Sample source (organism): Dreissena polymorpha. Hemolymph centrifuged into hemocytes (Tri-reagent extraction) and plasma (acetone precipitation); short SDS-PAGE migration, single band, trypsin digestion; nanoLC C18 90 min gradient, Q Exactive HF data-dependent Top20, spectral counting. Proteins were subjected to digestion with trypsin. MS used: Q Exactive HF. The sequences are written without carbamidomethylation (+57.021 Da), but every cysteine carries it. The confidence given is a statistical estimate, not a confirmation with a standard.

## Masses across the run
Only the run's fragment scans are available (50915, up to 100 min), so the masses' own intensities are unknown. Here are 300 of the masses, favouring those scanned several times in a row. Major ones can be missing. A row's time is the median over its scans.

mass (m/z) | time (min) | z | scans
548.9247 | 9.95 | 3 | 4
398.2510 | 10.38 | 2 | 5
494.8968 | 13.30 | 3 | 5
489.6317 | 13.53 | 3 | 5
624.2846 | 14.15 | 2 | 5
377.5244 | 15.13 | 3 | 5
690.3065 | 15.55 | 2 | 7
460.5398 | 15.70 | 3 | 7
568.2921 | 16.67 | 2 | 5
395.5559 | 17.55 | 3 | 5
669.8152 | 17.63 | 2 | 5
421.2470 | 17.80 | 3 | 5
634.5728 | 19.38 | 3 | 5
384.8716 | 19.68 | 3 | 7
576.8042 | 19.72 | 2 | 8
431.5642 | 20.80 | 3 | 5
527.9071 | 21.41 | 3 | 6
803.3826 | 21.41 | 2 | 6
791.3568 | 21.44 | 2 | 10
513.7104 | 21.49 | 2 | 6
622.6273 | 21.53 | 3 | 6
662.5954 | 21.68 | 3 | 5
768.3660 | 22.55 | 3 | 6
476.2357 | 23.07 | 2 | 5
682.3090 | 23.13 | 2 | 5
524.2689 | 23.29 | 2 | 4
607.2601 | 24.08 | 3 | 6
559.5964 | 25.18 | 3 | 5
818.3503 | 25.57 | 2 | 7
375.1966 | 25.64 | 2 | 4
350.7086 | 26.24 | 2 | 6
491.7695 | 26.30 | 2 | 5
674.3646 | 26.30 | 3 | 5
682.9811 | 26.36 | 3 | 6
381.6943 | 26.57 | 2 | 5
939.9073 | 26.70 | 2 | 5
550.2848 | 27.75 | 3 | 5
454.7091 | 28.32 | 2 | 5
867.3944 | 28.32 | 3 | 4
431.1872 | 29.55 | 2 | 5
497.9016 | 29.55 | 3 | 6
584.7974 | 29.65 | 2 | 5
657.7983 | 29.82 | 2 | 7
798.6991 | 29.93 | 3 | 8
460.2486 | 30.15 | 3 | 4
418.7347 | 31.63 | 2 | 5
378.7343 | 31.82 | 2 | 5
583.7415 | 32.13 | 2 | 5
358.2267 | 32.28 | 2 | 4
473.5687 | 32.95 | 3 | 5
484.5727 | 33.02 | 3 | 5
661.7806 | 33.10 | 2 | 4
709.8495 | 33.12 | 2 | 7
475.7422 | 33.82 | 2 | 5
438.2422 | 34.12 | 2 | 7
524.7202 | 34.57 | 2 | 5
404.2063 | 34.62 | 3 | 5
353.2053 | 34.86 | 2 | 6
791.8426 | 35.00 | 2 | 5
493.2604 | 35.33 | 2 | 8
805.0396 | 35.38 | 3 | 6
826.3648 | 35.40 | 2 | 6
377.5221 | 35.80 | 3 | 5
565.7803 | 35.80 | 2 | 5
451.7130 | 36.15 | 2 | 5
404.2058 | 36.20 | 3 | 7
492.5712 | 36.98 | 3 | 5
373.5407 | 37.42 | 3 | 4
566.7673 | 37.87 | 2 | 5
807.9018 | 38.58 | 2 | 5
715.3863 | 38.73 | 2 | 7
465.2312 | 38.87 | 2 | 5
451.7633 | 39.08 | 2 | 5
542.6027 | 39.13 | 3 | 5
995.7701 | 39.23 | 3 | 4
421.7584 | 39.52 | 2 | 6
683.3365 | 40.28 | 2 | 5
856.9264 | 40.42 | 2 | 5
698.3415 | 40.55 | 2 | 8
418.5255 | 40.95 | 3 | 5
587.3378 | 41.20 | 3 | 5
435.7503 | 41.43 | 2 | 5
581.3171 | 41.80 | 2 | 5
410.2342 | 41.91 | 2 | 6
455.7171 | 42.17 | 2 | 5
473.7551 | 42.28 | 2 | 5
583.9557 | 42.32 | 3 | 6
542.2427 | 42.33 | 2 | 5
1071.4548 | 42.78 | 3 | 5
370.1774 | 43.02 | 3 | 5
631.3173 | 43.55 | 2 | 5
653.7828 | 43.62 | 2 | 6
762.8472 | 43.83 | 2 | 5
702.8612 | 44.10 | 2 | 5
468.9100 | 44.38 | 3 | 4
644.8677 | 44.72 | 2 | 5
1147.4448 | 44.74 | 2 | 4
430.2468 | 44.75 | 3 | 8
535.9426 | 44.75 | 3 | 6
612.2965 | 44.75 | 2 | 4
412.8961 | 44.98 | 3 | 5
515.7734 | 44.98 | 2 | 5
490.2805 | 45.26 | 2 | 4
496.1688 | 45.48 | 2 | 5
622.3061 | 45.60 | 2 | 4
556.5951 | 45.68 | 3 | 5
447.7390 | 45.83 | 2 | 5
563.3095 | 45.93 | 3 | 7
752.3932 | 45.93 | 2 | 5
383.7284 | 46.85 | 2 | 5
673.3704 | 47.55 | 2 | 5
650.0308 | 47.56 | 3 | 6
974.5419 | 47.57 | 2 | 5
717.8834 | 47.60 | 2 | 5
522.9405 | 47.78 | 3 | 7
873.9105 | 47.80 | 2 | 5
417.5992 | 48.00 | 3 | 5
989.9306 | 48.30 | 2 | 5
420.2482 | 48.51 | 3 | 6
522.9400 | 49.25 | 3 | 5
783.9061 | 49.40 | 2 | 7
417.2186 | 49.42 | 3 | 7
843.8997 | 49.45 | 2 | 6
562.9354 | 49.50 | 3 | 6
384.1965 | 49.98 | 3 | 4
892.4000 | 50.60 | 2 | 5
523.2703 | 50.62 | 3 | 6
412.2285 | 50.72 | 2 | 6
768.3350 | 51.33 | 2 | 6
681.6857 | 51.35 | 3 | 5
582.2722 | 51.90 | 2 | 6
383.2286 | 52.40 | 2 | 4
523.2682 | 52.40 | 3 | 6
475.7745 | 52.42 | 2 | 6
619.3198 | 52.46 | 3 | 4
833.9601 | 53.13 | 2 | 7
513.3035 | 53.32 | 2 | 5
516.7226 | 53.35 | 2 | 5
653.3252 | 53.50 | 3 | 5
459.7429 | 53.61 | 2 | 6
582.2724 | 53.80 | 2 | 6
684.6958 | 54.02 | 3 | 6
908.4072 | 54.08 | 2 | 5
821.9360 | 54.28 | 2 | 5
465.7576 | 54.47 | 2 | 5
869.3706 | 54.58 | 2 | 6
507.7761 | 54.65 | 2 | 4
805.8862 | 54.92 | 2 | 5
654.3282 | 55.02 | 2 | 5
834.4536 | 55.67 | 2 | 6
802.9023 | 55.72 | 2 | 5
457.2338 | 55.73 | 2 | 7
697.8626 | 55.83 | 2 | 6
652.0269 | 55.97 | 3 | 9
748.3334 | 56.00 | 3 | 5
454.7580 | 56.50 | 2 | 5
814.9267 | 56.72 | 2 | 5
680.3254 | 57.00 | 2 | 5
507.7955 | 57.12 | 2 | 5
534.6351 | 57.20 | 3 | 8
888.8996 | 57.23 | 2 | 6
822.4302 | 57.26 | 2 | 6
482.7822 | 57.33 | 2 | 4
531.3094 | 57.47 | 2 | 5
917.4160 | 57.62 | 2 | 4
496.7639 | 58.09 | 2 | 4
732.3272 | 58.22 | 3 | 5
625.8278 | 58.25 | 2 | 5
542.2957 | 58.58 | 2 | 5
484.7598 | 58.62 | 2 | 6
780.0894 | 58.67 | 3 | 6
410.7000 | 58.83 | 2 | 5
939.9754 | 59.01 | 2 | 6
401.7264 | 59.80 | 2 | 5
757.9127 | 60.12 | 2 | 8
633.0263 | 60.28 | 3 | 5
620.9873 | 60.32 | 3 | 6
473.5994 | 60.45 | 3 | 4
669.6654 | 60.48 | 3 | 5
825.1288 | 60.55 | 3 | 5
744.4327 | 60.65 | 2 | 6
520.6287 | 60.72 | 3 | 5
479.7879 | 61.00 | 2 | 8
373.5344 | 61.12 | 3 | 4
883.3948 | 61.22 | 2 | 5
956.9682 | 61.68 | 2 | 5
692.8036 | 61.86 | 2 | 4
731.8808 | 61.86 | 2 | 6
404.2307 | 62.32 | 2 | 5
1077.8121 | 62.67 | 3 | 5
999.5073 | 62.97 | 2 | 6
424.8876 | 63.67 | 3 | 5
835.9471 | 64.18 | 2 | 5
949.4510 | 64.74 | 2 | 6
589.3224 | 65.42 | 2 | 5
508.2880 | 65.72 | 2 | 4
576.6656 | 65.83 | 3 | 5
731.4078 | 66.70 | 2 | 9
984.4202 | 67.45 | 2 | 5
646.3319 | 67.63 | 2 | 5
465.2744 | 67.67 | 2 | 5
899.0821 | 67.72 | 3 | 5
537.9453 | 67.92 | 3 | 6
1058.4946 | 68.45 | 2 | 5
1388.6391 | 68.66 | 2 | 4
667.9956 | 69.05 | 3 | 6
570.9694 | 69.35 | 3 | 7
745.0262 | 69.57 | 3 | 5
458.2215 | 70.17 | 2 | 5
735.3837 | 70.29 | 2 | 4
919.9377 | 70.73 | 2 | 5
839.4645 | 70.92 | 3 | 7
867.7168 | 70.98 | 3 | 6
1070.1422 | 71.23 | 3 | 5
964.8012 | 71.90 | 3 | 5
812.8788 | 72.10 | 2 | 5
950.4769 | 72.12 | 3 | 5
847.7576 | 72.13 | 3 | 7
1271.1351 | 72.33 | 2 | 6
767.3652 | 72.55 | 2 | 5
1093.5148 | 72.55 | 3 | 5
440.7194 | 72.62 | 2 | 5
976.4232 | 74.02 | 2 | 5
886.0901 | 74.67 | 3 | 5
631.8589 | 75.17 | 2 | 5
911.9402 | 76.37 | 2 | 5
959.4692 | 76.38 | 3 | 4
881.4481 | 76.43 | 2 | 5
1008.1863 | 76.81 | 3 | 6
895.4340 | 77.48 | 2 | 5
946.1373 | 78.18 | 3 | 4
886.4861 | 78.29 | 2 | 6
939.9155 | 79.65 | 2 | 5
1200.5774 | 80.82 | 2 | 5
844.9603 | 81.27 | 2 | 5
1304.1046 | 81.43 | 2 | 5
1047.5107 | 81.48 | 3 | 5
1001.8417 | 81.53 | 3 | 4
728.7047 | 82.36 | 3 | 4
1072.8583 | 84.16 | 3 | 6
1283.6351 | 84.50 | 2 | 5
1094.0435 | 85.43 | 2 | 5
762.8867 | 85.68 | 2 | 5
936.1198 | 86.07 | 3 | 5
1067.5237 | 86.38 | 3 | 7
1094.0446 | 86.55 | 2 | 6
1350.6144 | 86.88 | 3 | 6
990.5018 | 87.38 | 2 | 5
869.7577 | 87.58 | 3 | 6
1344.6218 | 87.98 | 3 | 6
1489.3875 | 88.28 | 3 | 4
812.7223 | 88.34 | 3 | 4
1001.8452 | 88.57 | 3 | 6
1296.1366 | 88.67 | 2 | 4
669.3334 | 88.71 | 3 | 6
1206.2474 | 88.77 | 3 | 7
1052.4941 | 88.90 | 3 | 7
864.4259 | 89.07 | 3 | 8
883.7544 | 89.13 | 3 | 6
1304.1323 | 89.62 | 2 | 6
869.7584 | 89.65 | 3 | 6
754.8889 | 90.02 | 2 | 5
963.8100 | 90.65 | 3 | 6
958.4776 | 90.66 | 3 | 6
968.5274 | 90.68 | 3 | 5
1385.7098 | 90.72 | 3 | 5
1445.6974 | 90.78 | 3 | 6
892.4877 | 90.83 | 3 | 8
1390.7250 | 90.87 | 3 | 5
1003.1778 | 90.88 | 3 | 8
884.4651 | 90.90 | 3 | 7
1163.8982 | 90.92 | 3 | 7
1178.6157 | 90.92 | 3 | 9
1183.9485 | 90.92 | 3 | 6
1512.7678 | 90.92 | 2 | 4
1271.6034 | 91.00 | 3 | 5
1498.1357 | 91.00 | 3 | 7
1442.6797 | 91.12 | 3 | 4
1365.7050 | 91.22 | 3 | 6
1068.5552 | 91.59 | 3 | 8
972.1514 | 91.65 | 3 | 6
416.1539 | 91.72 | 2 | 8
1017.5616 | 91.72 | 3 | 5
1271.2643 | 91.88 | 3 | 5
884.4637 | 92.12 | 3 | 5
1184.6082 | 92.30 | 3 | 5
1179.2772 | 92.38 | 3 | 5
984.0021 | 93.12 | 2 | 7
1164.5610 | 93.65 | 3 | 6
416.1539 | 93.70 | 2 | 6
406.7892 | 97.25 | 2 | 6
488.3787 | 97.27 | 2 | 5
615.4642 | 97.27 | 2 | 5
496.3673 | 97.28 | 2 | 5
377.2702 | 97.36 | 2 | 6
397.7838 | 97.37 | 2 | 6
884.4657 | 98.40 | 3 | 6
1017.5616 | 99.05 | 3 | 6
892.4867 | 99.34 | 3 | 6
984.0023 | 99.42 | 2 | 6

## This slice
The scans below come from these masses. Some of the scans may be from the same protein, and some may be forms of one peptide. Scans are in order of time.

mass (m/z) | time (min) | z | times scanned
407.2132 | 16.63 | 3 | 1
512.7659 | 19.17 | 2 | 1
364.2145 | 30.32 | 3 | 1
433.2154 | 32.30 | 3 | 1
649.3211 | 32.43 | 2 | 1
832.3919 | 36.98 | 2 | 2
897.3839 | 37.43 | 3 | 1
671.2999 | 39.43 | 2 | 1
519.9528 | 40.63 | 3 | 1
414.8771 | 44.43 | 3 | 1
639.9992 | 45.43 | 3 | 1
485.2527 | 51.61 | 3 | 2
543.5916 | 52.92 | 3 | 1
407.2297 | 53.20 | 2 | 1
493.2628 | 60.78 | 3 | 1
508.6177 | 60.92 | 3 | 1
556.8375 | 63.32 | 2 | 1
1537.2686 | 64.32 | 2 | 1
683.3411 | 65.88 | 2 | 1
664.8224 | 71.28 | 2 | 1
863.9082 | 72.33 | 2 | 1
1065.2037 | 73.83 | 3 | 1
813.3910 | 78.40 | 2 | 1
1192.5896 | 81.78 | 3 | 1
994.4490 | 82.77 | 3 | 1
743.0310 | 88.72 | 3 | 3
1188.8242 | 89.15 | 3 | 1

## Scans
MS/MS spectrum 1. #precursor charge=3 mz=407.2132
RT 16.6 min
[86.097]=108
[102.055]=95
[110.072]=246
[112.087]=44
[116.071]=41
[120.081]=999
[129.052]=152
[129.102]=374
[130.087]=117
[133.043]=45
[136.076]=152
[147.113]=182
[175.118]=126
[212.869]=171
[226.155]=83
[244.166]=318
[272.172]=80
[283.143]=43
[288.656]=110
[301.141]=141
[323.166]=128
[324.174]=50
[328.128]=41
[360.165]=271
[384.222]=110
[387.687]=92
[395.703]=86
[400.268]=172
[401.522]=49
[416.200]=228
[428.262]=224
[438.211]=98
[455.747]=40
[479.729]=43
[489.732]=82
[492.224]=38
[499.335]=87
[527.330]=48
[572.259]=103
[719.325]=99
Top candidate: FYRHDVGTPK 90%
From: VWFD domain-containing protein (DPMN_056666, A0A9D4HTT9)
Labelled peaks: [(120.08, "immonium F"), (129.10, "y1-18"), (244.17, "y2"), (360.17, "b5^2"), (110.07, "immonium H"), (147.11, "y1"), (136.08, "immonium Y"), (130.09, "y1-17"), (384.22, "y4-18"), (572.26, "YRHD internal"), (719.33, "b5"), (438.21, "b7^2"), (226.16, "y2-18"), (112.09, "immonium R-17"), (283.14, "a2"), (479.73, "b8-18^2")]

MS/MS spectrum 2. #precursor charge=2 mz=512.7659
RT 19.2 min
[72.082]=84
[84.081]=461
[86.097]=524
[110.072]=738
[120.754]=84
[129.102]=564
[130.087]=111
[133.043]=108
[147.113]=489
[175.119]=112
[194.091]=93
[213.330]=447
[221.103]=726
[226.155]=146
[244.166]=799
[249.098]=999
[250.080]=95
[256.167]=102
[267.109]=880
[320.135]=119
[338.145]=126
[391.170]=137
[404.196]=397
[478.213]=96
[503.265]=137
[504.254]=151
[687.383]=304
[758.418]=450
Top candidate: EHAALVCPK 99%
From: ShKT domain-containing protein (DPMN_032101, A0A9D4M5X2)
Labelled peaks: [(249.10, "b2-18"), (267.11, "b2"), (244.17, "y2"), (110.07, "immonium H"), (129.10, "y1-18"), (86.10, "immonium L/I"), (147.11, "y1"), (84.08, "immonium K-17"), (758.42, "y7"), (404.20, "y3"), (687.38, "y6"), (504.25, "p-17^2"), (226.16, "y2-18"), (503.27, "y4"), (391.17, "b4-18"), (338.15, "b3"), (320.14, "b3-18"), (130.09, "y1-17"), (133.04, "immonium C(cam)"), (256.17, "AAL internal"), (72.08, "immonium V")]

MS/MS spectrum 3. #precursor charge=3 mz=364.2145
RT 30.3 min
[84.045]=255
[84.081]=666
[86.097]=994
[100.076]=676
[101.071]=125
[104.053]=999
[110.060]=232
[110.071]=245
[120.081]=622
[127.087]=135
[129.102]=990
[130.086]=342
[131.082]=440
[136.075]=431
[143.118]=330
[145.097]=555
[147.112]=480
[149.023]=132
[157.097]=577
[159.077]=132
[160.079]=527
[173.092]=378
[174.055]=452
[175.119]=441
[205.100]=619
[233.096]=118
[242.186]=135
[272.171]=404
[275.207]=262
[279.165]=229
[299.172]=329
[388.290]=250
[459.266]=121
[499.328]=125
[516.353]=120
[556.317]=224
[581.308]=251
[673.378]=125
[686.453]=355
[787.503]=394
Top candidate: ATMTGLQLKK 99%
From: Uncharacterized protein (DPMN_138165, A0A9D4G6M0)
Labelled peaks: [(104.05, "immonium M"), (86.10, "immonium L/I"), (129.10, "y1-18"), (84.08, "immonium K-17"), (145.10, "a2"), (147.11, "y1"), (787.50, "y7"), (173.09, "b2"), (686.45, "y6"), (130.09, "y1-17"), (299.17, "GLQ internal"), (275.21, "y2"), (84.05, "immonium Q-17"), (388.29, "y3"), (499.33, "y4-17"), (101.07, "immonium Q"), (516.35, "y4")]

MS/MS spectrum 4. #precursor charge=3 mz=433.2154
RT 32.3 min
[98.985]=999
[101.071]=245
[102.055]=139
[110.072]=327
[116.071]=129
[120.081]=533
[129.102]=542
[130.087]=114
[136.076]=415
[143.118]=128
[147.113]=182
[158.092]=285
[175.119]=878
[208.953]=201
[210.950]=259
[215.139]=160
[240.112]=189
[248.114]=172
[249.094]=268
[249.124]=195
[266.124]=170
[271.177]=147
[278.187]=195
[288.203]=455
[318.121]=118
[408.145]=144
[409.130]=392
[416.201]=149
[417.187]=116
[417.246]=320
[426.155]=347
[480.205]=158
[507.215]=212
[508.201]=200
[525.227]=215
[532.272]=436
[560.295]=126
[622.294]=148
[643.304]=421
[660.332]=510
Top candidate: QHCVIQDELR 99%
From: Transglutaminase-like domain-containing protein (DPMN_169876, A0A9D4DXB5)
Labelled peaks: [(175.12, "y1"), (660.33, "y5"), (288.20, "y2"), (532.27, "y4"), (643.30, "y5-17"), (409.13, "b3-17"), (426.16, "b3"), (110.07, "immonium H"), (417.25, "y3"), (158.09, "y1-17"), (101.07, "a1"), (525.23, "b4"), (507.22, "b4-18"), (508.20, "b4-17"), (248.11, "b2-18"), (266.12, "b2"), (271.18, "y2-17"), (408.15, "b3-18"), (102.06, "immonium E")]

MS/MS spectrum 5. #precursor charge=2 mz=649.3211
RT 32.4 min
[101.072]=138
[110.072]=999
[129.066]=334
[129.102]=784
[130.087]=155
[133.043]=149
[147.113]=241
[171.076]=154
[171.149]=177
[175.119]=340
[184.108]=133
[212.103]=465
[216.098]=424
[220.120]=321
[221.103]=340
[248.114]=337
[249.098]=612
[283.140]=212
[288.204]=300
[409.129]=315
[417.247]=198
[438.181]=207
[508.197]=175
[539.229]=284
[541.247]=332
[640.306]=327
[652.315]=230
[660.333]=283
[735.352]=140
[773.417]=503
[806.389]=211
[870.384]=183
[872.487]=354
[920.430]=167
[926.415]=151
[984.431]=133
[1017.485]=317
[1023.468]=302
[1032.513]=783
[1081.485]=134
The same neutral mass as scan 4, at another charge and at about the same time. Shared peaks include that scan's y1, y2, y3 and y5.
Top candidate: QHCVIQDELR 99%
From: Transglutaminase-like domain-containing protein (DPMN_169876, A0A9D4DXB5)
Labelled peaks: [(110.07, "immonium H"), (1032.51, "y8"), (249.10, "b2-17"), (773.42, "y6"), (872.49, "y7"), (175.12, "y1"), (248.11, "b2-18"), (409.13, "b3-17"), (288.20, "y2"), (660.33, "y5"), (417.25, "y3"), (508.20, "b4-17"), (133.04, "immonium C(cam)"), (101.07, "a1")]
Likely interfering peptide: TNPNAM[Oxidation]LTCMK/2 at m/z 648.79, with y1 147.11, b2 216.10, y4 539.23, y5 652.32, y8 984.43, y9 1081.49

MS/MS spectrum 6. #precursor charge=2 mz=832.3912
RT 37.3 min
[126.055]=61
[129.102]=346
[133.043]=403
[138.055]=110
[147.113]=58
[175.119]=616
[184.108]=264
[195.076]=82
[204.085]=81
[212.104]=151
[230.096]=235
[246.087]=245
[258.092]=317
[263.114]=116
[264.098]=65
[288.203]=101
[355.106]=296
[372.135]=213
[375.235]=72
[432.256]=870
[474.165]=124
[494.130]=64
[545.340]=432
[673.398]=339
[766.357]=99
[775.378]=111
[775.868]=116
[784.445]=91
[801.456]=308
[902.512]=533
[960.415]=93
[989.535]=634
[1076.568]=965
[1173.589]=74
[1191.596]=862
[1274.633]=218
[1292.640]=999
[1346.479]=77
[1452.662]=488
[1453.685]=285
Top candidate: NPCTDSSTQQLGSIR 99%
From: VWFD domain-containing protein (DPMN_056666, A0A9D4HTT9)
Labelled peaks: [(1292.64, "y12"), (1076.57, "y10"), (432.26, "y4"), (1191.60, "y11"), (989.54, "y9"), (175.12, "y1"), (902.51, "y8"), (1452.66, "y13"), (545.34, "y5"), (133.04, "immonium C(cam)"), (673.40, "y6"), (258.09, "PC internal"), (801.46, "y7"), (355.11, "b3-17"), (184.11, "a2"), (230.10, "PC-28 internal"), (1274.63, "y12-18"), (372.14, "b3"), (212.10, "b2"), (474.17, "PCTD internal"), (288.20, "y2"), (766.36, "y14-18^2"), (195.08, "b2-17"), (1173.59, "y11-18"), (375.24, "y3")]

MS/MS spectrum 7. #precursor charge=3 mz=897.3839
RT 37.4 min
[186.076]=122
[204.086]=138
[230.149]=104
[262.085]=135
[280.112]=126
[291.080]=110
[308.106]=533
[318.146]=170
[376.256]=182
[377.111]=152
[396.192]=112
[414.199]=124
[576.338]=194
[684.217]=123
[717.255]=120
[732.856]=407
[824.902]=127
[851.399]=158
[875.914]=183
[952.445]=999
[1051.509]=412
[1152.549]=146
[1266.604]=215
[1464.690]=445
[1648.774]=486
Top candidate: FCTCDEQTPSPTNTVTCDAETKK 99%
From: VWFD domain-containing protein (DPMN_056666, A0A9D4HTT9)
Labelled peaks: [(952.45, "y8"), (308.11, "b2"), (1648.77, "y15"), (1464.69, "y13"), (1051.51, "y9"), (732.86, "y13^2"), (1266.60, "y11"), (576.34, "y5"), (376.26, "y3"), (851.40, "y7"), (377.11, "TCD internal"), (1152.55, "y10"), (262.09, "CT internal"), (824.90, "y15^2"), (280.11, "a2"), (414.20, "QTPS internal"), (684.22, "b5"), (230.15, "TK internal")]

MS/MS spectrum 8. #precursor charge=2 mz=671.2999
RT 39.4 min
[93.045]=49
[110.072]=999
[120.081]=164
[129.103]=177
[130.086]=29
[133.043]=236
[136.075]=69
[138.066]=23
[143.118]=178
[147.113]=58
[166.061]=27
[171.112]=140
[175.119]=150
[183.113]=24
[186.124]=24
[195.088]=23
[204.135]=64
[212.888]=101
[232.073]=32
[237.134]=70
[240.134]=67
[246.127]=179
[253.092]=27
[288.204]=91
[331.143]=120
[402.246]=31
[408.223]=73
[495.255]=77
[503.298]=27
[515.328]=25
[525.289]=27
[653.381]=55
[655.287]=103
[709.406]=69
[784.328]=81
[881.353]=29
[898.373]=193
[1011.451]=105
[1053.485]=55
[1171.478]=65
Top candidate: VACLNECSGFGK 99%
From: VWFD domain-containing protein (DPMN_056666, A0A9D4HTT9)
Labelled peaks: [(133.04, "immonium C(cam)"), (898.37, "y8"), (143.12, "a2"), (129.10, "y1-18"), (120.08, "immonium F"), (171.11, "b2"), (331.14, "b3"), (1011.45, "y9"), (655.29, "y6"), (784.33, "y7"), (495.26, "y5"), (408.22, "y4"), (1171.48, "y10"), (204.14, "y2"), (147.11, "y1"), (130.09, "y1-17"), (881.35, "y8-17"), (186.12, "y2-18")]

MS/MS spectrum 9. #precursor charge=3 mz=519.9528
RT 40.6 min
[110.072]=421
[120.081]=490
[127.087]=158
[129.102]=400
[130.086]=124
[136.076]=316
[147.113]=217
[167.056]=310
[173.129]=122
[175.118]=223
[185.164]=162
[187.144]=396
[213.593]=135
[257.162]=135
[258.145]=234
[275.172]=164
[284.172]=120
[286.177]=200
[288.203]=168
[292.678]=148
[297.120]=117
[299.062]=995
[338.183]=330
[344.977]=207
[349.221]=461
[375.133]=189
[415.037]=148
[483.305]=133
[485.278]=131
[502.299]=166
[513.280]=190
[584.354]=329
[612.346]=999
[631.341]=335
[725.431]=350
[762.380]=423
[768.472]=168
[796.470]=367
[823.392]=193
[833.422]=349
Top candidate: VIRNELAMENLQK 99%
From: Uncharacterized protein (DPMN_138165, A0A9D4G6M0)
Labelled peaks: [(612.35, "b5"), (762.38, "y6"), (129.10, "y1-18"), (796.47, "b7"), (725.43, "b6"), (833.42, "y7"), (631.34, "y5"), (584.35, "a5"), (258.15, "y2-17"), (147.11, "y1"), (513.28, "IRNE internal"), (375.13, "MEN internal"), (768.47, "a7"), (502.30, "y4"), (275.17, "y2"), (185.16, "a2"), (257.16, "y2-18"), (483.31, "b4"), (485.28, "y4-17"), (130.09, "y1-17")]

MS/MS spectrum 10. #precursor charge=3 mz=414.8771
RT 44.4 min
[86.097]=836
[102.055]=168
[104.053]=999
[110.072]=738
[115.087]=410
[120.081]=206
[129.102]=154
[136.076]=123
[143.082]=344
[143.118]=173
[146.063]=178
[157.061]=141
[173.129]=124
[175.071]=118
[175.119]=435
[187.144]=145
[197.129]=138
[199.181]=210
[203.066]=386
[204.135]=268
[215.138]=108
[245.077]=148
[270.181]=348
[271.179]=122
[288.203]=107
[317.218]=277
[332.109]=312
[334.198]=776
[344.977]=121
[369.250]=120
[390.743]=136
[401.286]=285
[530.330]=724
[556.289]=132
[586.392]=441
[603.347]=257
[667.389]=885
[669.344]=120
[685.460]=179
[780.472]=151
Top candidate: MSDEIHEIIR 99%
From: Vinculin (DPMN_012852, A0A9D4N7T8)
Labelled peaks: [(104.05, "immonium M"), (667.39, "y5"), (86.10, "immonium L/I"), (334.20, "y5^2"), (110.07, "immonium H"), (530.33, "y4"), (175.12, "y1"), (203.07, "SD internal"), (332.11, "SDE internal"), (401.29, "y3"), (102.06, "immonium E"), (780.47, "y6"), (245.08, "DE internal"), (390.74, "y6^2"), (556.29, "y9^2"), (271.18, "y2-17"), (175.07, "SD-28 internal"), (288.20, "y2")]

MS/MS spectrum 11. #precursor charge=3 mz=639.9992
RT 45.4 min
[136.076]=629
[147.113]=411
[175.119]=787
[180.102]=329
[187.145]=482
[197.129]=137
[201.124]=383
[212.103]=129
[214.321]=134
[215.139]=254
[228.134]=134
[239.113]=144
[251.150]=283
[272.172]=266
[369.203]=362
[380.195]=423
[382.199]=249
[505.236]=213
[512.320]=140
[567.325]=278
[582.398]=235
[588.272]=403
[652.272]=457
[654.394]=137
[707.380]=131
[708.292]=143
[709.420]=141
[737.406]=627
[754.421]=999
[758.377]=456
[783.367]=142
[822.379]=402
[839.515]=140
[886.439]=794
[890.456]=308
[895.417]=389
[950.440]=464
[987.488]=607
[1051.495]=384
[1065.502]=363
Top candidate: LRELQNLTGAGIM[Oxidation]NSER 99%
From: Vinculin (DPMN_012852, A0A9D4N7T8)
Labelled peaks: [(754.42, "b6"), (886.44, "y9-64"), (175.12, "y1"), (987.49, "y10-64"), (950.44, "y9"), (652.27, "y5"), (758.38, "y7-64"), (588.27, "y5-64"), (822.38, "y7"), (1051.50, "y10"), (369.20, "b6-17^2"), (505.24, "y4"), (512.32, "b4"), (707.38, "b13^2")]

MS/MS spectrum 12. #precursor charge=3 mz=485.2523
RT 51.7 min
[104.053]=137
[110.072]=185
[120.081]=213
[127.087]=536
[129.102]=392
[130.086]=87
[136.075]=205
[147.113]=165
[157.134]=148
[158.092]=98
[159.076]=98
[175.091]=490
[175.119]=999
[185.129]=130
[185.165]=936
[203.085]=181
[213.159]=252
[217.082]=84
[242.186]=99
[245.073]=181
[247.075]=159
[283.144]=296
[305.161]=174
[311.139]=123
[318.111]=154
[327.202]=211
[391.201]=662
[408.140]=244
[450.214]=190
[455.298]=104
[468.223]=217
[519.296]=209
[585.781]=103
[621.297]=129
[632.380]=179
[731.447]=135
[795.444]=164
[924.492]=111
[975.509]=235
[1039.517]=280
Top candidate: VLAMDEYM[Oxidation]KPIK 75%
Labelled peaks: [(185.17, "a2"), (129.10, "y1-18"), (1039.52, "y8"), (213.16, "b2"), (408.14, "DEY internal"), (975.51, "y8-64"), (136.08, "immonium Y"), (632.38, "y5"), (147.11, "y1"), (795.44, "y6"), (318.11, "AMD internal"), (104.05, "immonium M"), (731.45, "y6-64"), (621.30, "y10^2"), (924.49, "y7"), (585.78, "y9^2"), (242.19, "y2-18"), (130.09, "y1-17")]

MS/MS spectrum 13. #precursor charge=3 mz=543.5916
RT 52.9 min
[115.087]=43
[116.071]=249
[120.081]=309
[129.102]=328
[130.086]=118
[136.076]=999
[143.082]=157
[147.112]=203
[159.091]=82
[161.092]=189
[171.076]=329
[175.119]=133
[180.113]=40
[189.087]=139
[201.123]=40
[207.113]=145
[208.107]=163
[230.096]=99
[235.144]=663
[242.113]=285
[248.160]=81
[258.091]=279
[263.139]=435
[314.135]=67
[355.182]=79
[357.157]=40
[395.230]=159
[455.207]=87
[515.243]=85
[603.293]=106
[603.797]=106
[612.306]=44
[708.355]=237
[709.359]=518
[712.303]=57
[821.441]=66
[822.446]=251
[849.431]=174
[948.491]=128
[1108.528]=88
Top candidate: STAYPCVSMHVFTK picked at isotope +1 99%
From: C1q domain-containing protein (DPMN_032665, A0A9D4M4L7)
Labelled peaks: [(136.08, "immonium Y"), (171.08, "b2-18"), (129.10, "y1-18"), (120.08, "immonium F"), (242.11, "b3-18"), (258.09, "PC internal"), (116.07, "y2-17^2"), (147.11, "y1"), (161.09, "a2"), (849.43, "y7"), (395.23, "y3"), (189.09, "b2"), (948.49, "y8"), (130.09, "y1-17"), (603.29, "y10^2"), (603.80, "y10^2+i"), (230.10, "PC-28 internal"), (1108.53, "y9"), (455.21, "VSMH internal"), (515.24, "MHVF internal"), (248.16, "y2"), (357.16, "PCV internal")]

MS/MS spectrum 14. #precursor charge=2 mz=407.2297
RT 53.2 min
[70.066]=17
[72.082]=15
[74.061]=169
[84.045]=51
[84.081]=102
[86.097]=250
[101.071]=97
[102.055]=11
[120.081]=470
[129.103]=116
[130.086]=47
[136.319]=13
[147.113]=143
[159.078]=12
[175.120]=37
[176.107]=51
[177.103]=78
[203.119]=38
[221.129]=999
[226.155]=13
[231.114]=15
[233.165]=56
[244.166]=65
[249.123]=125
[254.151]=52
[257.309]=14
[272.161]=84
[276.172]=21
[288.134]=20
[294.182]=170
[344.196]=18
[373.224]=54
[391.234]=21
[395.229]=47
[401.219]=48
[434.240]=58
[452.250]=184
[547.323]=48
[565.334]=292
Top candidate: TFLGTFK 99%
From: Transglutaminase-like domain-containing protein (DPMN_169876, A0A9D4DXB5)
Labelled peaks: [(221.13, "a2"), (120.08, "immonium F"), (565.33, "y5"), (86.10, "immonium L/I"), (452.25, "y4"), (294.18, "y2"), (74.06, "a1"), (147.11, "y1"), (249.12, "b2"), (129.10, "y1-18"), (84.08, "immonium K-17"), (272.16, "LGT internal"), (434.24, "y4-18"), (254.15, "LGT-18 internal"), (401.22, "b4-18"), (547.32, "y5-18"), (395.23, "y3"), (130.09, "y1-17"), (276.17, "y2-18"), (344.20, "b3-18"), (231.11, "b2-18"), (159.08, "GT internal")]

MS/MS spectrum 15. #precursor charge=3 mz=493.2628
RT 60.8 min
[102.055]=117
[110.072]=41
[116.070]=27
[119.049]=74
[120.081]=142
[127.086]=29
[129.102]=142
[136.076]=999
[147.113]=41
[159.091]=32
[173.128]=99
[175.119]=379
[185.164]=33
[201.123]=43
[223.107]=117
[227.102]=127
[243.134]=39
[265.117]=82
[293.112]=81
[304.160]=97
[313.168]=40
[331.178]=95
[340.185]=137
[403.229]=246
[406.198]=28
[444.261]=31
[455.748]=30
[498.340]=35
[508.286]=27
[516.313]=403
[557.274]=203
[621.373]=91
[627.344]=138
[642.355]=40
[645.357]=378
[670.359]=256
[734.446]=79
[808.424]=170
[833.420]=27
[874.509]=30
Top candidate: KAMPELYELVER 99%
From: alpha-L-fucosidase (DPMN_150076, A0A9D4J5Y6)
Labelled peaks: [(136.08, "immonium Y"), (516.31, "y4"), (175.12, "y1"), (645.36, "y5"), (670.36, "b6"), (403.23, "y3"), (557.27, "b5"), (808.42, "y6"), (627.34, "y5-18"), (340.19, "PEL internal"), (227.10, "PE internal"), (102.06, "immonium E"), (304.16, "y2"), (331.18, "b3"), (265.12, "YE-28 internal"), (293.11, "YE internal"), (313.17, "b3-18"), (243.13, "EL internal"), (406.20, "ELY internal"), (833.42, "b7")]

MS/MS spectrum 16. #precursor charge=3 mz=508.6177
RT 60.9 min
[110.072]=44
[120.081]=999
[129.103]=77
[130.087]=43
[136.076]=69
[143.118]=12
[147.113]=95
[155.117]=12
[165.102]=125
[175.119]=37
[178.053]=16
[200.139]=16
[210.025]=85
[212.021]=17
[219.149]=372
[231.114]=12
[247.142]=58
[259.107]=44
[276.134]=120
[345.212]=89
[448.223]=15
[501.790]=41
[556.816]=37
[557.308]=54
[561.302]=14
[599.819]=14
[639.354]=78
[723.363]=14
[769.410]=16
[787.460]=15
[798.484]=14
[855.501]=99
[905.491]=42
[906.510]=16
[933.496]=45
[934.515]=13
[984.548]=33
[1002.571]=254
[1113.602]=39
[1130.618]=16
Top candidate: FVFQFGSRPLPTK 99%
From: Transglutaminase-like domain-containing protein (DPMN_169876, A0A9D4DXB5)
Labelled peaks: [(120.08, "immonium F"), (219.15, "a2"), (1002.57, "y9"), (276.13, "FQ internal"), (855.50, "y8"), (147.11, "y1"), (345.21, "y3"), (639.35, "y11^2"), (129.10, "y1-18"), (247.14, "b2"), (557.31, "y10-17^2"), (130.09, "y1-17"), (501.79, "y9^2"), (1113.60, "y10-17"), (556.82, "y10-18^2"), (984.55, "y9-18"), (1130.62, "y10"), (798.48, "y7")]

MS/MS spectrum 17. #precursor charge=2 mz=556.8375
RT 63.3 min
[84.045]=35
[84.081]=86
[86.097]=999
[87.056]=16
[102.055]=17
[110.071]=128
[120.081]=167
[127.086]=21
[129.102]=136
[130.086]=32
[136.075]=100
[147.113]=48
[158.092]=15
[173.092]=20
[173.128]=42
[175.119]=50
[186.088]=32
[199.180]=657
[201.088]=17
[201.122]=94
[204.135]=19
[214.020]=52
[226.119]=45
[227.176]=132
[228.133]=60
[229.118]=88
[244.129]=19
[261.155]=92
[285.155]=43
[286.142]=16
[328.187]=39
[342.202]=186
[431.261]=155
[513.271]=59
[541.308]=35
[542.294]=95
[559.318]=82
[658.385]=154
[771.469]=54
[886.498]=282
Top candidate: LIDIVQGLNK 99%
From: Beta-hexosaminidase (DPMN_048373, A0A9D4DDB0)
Labelled peaks: [(86.10, "immonium L/I"), (199.18, "a2"), (886.50, "y8"), (342.20, "b3"), (431.26, "y4"), (658.39, "y6"), (129.10, "y1-18"), (227.18, "b2"), (542.29, "y5-17"), (201.12, "ID-28 internal"), (261.16, "y2"), (229.12, "ID internal"), (84.08, "immonium K-17"), (559.32, "y5"), (228.13, "VQ internal"), (771.47, "y7"), (147.11, "y1"), (285.16, "VQG internal"), (328.19, "DIV internal"), (84.05, "immonium Q-17"), (130.09, "y1-17"), (186.09, "QG internal"), (244.13, "y2-17"), (87.06, "immonium N"), (158.09, "QG-28 internal")]

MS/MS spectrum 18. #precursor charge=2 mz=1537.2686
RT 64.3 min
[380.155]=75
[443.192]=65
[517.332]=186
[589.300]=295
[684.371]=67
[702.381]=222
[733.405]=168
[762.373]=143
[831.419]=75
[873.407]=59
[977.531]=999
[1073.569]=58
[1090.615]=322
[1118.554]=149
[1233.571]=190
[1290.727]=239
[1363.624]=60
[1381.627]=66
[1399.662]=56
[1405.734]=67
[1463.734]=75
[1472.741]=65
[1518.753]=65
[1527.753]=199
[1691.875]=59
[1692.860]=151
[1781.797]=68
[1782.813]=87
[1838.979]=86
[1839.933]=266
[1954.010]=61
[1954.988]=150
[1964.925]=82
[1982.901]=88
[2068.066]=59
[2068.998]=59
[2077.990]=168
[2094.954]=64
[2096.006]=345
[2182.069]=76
Top candidate: TCFAVFVISNKQEEEEAISLYTQLPR picked at isotope +1 30%
From: Uncharacterized protein (DPMN_009097, A0A9D4MWF2), if the peptide is right
Labelled peaks: [(977.53, "y8"), (2096.01, "b18"), (1090.62, "y9"), (1527.75, "p-18^2"), (2077.99, "b18-18"), (1982.90, "b17"), (1782.81, "b15"), (1964.93, "b17-18"), (1073.57, "y9-17")]

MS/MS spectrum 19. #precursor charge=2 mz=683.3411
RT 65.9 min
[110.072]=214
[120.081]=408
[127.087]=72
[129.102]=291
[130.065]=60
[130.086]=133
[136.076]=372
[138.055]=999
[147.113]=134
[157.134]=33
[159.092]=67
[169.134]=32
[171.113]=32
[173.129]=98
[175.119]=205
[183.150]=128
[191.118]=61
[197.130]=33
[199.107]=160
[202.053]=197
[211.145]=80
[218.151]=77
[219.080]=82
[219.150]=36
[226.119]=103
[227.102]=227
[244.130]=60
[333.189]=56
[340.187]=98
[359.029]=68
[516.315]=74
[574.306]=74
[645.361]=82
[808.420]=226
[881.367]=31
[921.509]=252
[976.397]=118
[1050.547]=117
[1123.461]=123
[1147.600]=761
Compared with scan 15, this peptide measures about 112.10 Da lighter. The peaks in common include scan 15's y1, y4, y5 and y6. Shifted by that mass: that scan's b3 to 219.08 (b2 here).
Top candidate: AM[Oxidation]PELYELVER 99%
From: alpha-L-fucosidase (DPMN_150076, A0A9D4J5Y6)
Labelled peaks: [(1147.60, "y9"), (136.08, "immonium Y"), (921.51, "y7"), (808.42, "y6"), (175.12, "y1"), (1050.55, "y8"), (340.19, "PEL internal"), (219.08, "b2"), (645.36, "y5"), (516.32, "y4"), (574.31, "y9^2")]

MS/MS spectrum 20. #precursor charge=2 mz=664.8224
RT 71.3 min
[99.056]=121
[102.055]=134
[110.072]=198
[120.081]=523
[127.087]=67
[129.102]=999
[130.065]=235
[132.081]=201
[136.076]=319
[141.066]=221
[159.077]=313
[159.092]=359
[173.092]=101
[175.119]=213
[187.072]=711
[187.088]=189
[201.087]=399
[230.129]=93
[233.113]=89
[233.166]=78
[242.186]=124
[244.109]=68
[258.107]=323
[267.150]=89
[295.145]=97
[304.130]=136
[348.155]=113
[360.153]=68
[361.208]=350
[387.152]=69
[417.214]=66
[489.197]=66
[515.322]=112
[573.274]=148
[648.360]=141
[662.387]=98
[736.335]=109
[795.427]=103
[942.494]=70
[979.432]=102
Top candidate: GEAEFFSSIKVD 99%
From: Uncharacterized protein (DPMN_158039, A0A9D4IPF3)
Labelled peaks: [(187.07, "b2"), (120.08, "immonium F"), (361.21, "y3"), (258.11, "b3"), (159.08, "a2"), (648.36, "y6"), (102.06, "immonium E"), (348.16, "AEF internal"), (795.43, "y7"), (233.11, "y2"), (942.49, "y8"), (387.15, "b4")]

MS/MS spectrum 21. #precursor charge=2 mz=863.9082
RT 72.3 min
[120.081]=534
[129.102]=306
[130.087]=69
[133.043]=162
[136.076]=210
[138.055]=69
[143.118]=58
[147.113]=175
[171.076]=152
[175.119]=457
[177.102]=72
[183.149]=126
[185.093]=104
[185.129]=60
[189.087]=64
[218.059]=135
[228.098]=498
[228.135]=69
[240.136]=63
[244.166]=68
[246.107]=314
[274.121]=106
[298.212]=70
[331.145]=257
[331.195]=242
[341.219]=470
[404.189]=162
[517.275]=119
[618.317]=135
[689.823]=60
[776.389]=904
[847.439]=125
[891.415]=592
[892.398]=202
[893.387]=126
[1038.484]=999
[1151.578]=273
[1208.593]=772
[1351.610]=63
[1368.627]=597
Top candidate: TSGLCGLFDGTTINDR 99%
From: VWFD domain-containing protein (DPMN_056666, A0A9D4HTT9)
Labelled peaks: [(1038.48, "y9"), (776.39, "y7"), (1208.59, "y11"), (1368.63, "y12"), (891.42, "y8"), (120.08, "immonium F"), (228.10, "b3-18"), (175.12, "y1"), (246.11, "b3"), (1151.58, "y10"), (331.15, "GLC internal"), (133.04, "immonium C(cam)"), (404.19, "y3"), (171.08, "b2-18"), (618.32, "y5"), (218.06, "CG internal"), (517.28, "y4"), (274.12, "LC internal"), (228.14, "IN internal"), (189.09, "b2"), (1351.61, "y12-17")]

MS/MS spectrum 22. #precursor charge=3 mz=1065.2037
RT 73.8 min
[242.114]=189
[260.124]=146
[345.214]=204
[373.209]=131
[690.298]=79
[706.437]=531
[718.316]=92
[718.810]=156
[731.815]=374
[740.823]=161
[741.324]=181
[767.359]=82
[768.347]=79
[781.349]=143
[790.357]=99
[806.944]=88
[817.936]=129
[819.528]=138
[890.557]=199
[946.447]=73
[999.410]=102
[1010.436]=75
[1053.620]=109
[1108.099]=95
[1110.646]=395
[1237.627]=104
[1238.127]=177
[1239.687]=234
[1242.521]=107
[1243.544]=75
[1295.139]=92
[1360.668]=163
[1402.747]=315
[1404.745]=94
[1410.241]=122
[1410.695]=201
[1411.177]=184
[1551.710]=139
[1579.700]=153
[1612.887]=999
Top candidate: unknown

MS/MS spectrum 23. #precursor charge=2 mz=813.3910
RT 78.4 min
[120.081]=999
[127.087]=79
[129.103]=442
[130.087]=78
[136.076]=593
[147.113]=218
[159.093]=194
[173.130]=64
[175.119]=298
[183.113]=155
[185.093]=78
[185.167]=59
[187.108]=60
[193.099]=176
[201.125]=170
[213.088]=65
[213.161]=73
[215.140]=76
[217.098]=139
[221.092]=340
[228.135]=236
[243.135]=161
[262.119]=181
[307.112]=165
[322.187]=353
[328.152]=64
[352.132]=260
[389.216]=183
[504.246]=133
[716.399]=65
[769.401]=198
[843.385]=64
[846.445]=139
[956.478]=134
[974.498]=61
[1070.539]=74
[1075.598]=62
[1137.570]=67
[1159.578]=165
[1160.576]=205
Top candidate: GYMIWQ[Deamidated]EVIDNGAK picked at isotope +1 80%; else GYMIWQEVIDNGAK picked at isotope +2 5%
From: Beta-hexosaminidase (DPMN_048373, A0A9D4DDB0)
Labelled peaks under the best match: [(136.08, "immonium Y"), (129.10, "y1-18"), (221.09, "b2"), (352.13, "b3"), (147.11, "y1"), (1160.58, "y10"), (159.09, "immonium W"), (389.22, "y4"), (193.10, "a2"), (201.13, "y2-17"), (956.48, "y9-18"), (504.25, "y5"), (130.09, "y1-17"), (716.40, "y7"), (974.50, "y9")]

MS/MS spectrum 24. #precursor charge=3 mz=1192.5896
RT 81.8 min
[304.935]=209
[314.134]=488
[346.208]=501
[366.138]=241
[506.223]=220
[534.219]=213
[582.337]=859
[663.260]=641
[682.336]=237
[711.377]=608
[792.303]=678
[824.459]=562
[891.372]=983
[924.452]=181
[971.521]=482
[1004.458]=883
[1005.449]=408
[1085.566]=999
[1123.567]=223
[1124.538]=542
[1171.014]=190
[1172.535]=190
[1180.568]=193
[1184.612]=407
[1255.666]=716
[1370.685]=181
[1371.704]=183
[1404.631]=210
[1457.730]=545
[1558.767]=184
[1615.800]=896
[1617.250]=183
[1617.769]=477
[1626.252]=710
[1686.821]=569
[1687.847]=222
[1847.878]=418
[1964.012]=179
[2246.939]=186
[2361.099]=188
Top candidate: VLIPDTGYEEVLNTNACAGTSDAVNFLEHVQAK 90%
From: P/Homo B domain-containing protein (DPMN_111479, A0A9D4KDZ7)
Labelled peaks: [(1085.57, "y9"), (1615.80, "y15"), (582.34, "y5"), (1255.67, "y11"), (663.26, "PDTGYE internal"), (711.38, "y6"), (1686.82, "y16"), (824.46, "y7"), (1457.73, "y13"), (346.21, "y3"), (314.13, "PDT internal"), (971.52, "y8"), (534.22, "PDTGY internal"), (1180.57, "y22^2"), (1558.77, "y14"), (1617.25, "y30-17^2"), (1370.69, "y12")]

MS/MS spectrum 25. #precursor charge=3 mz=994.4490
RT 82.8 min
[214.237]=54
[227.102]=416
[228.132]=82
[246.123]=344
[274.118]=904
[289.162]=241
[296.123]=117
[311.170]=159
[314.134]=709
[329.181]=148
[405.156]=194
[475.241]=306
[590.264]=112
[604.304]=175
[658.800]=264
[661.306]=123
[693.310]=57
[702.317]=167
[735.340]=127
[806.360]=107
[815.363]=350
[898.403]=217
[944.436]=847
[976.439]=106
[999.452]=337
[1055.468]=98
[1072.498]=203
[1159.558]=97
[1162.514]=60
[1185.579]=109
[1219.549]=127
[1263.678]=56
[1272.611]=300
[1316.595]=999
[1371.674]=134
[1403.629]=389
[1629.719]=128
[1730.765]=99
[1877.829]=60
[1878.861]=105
Top candidate: SWMVN[Deamidated]AADNLFDEDVSLQPWADHYR picked at isotope +1 40%; else SWMVNAADN[Deamidated]LFDEDVSLQPWADHYR picked at isotope +1 25%; else SWMVNAADNLFDEDVSLQPWADHYR picked at isotope +2 20%
From: VWFD domain-containing protein (DPMN_056666, A0A9D4HTT9)
Labelled peaks under the best match: [(274.12, "b2"), (944.44, "y7"), (1403.63, "b24^2"), (246.12, "a2"), (475.24, "y3"), (1272.61, "y10"), (1072.50, "y8"), (405.16, "b3"), (311.17, "SLQ-18 internal"), (329.18, "SLQ internal"), (1371.67, "y11"), (735.34, "y12-17^2"), (661.31, "y5"), (590.26, "y4"), (1185.58, "y9"), (1730.77, "y14"), (1055.47, "y8-17"), (228.13, "NL internal"), (1877.83, "y15")]

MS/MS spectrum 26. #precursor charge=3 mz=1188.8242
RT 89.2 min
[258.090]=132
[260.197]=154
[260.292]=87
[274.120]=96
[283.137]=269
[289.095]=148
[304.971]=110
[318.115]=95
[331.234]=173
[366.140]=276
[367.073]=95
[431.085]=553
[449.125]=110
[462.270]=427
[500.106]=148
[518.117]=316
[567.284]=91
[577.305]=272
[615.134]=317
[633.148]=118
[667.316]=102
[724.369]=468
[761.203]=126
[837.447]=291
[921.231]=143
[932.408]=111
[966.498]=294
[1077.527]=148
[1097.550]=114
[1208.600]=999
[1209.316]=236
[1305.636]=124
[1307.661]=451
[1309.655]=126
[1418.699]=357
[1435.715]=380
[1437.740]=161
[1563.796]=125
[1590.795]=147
Top candidate: CDDGSDQCQCM[Oxidation]HSQCIKQVNQELFDMALK picked at isotope +3 30%; else CDDGSDQCQCM[Oxidation]HSQ[Deamidated]CIKQVNQELFDMALK picked at isotope +2 25%; else CDDGSDQCQ[Deamidated]CM[Oxidation]HSQCIKQVNQELFDMALK picked at isotope +2 20%; else CDDGSDQ[Deamidated]CQCM[Oxidation]HSQCIKQVNQELFDMALK picked at isotope +2 15%
From: Alpha-macroglobulin receptor-binding domain-containing protein (DPMN_022715, A0A9D4NQT8)
Labelled peaks under the best match: [(1208.60, "y10"), (724.37, "y6"), (1307.66, "y11"), (462.27, "y4"), (1435.72, "y12"), (1418.70, "y12-17"), (966.50, "y8"), (837.45, "y7"), (577.31, "y5"), (1209.32, "b10-17"), (331.23, "y3"), (260.20, "y2"), (289.10, "QC internal"), (1077.53, "y9-17"), (921.23, "b8-17"), (761.20, "b7-17"), (1563.80, "y13"), (449.13, "CQC internal"), (274.12, "CI internal")]

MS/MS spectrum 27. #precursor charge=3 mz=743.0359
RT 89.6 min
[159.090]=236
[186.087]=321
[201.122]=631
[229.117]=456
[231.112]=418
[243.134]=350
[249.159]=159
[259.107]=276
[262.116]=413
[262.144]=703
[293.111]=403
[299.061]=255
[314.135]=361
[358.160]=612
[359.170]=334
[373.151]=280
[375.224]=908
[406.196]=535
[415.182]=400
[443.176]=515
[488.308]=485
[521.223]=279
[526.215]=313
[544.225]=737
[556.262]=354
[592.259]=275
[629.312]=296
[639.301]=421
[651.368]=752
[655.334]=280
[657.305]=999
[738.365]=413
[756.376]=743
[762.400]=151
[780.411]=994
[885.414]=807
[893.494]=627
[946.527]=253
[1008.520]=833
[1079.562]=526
Top candidate: no reliable match

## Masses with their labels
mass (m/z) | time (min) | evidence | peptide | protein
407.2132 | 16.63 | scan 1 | FYRHDVGTPK | VWFD domain-containing protein (A0A9D4HTT9)
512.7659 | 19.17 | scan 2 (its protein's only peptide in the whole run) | EHAALVCPK | ShKT domain-containing protein (A0A9D4M5X2) (rests on one peptide)
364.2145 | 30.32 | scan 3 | ATMTGLQLKK | Uncharacterized protein (A0A9D4G6M0)
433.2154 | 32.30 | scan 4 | QHCVIQDELR | Transglutaminase-like domain-containing protein (A0A9D4DXB5)
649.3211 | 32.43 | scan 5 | QHCVIQDELR | Transglutaminase-like domain-containing protein (A0A9D4DXB5)
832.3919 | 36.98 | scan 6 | NPCTDSSTQQLGSIR | VWFD domain-containing protein (A0A9D4HTT9)
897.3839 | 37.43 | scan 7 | FCTCDEQTPSPTNTVTCDAETKK | VWFD domain-containing protein (A0A9D4HTT9)
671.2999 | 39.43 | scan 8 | VACLNECSGFGK | VWFD domain-containing protein (A0A9D4HTT9)
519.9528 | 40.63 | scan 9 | VIRNELAMENLQK | Uncharacterized protein (A0A9D4G6M0)
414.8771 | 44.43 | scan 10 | MSDEIHEIIR | Vinculin (A0A9D4N7T8)
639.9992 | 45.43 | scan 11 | LRELQNLTGAGIM[Oxidation]NSER | Vinculin (A0A9D4N7T8)
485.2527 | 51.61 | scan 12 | VLAMDEYM[Oxidation]KPIK (uncertain) | -
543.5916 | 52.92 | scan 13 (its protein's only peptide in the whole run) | STAYPCVSMHVFTK picked at isotope +1 | C1q domain-containing protein (A0A9D4M4L7) (rests on one peptide)
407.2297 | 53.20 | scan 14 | TFLGTFK | Transglutaminase-like domain-containing protein (A0A9D4DXB5)
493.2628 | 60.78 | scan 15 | KAMPELYELVER | alpha-L-fucosidase (A0A9D4J5Y6)
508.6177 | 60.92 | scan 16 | FVFQFGSRPLPTK | Transglutaminase-like domain-containing protein (A0A9D4DXB5)
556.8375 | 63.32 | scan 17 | LIDIVQGLNK | Beta-hexosaminidase (A0A9D4DDB0)
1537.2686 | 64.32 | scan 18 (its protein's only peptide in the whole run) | TCFAVFVISNKQEEEEAISLYTQLPR picked at isotope +1 (only a guess) | Uncharacterized protein (A0A9D4MWF2), if the peptide is right (rests on one peptide)
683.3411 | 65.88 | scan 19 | AM[Oxidation]PELYELVER | alpha-L-fucosidase (A0A9D4J5Y6)
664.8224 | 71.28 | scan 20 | GEAEFFSSIKVD | Uncharacterized protein (A0A9D4IPF3)
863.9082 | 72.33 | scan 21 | TSGLCGLFDGTTINDR | VWFD domain-containing protein (A0A9D4HTT9)
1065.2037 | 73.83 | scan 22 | unknown | -
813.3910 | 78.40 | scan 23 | GYMIWQ[Deamidated]EVIDNGAK picked at isotope +1 (uncertain) | Beta-hexosaminidase (A0A9D4DDB0)
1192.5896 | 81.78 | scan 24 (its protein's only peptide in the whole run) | VLIPDTGYEEVLNTNACAGTSDAVNFLEHVQAK | P/Homo B domain-containing protein (A0A9D4KDZ7) (rests on one peptide)
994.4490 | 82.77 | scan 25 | SWMVN[Deamidated]AADNLFDEDVSLQPWADHYR picked at isotope +1 (uncertain) | VWFD domain-containing protein (A0A9D4HTT9)
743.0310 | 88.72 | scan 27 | unknown | -
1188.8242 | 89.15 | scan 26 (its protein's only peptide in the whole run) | CDDGSDQCQCM[Oxidation]HSQCIKQVNQELFDMALK picked at isotope +3 (uncertain) | Alpha-macroglobulin receptor-binding domain-containing protein (A0A9D4NQT8) (rests on one peptide)

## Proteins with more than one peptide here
- Scans 1, 6, 7, 8, 21 and 25: 6 peptides of VWFD domain-containing protein (DPMN_056666, A0A9D4HTT9). These scans cover residues 19-33, 342-351, 541-556, 570-617 and 791-802 of its 1013 residues.
- Scans 3 and 9: 2 peptides of Uncharacterized protein (DPMN_138165, A0A9D4G6M0). These scans cover residues 39-51 and 79-88 of its 97 residues.
- Scans 4, 5, 14 and 16: 3 peptides of Transglutaminase-like domain-containing protein (DPMN_169876, A0A9D4DXB5). These scans cover residues 136-148, 662-671 and 733-739 of its 771 residues.
- Scans 10 and 11: 2 peptides of Vinculin (DPMN_012852, A0A9D4N7T8). These scans cover residues 216-225 and 340-356 of its 1009 residues.
- Scans 15 and 19: 2 peptides of alpha-L-fucosidase (DPMN_150076, A0A9D4J5Y6). These scans cover residues 181-192 of its 454 residues.
- Scans 17 and 23: 2 peptides of Beta-hexosaminidase (DPMN_048373, A0A9D4DDB0). These scans cover residues 382-405 of its 546 residues.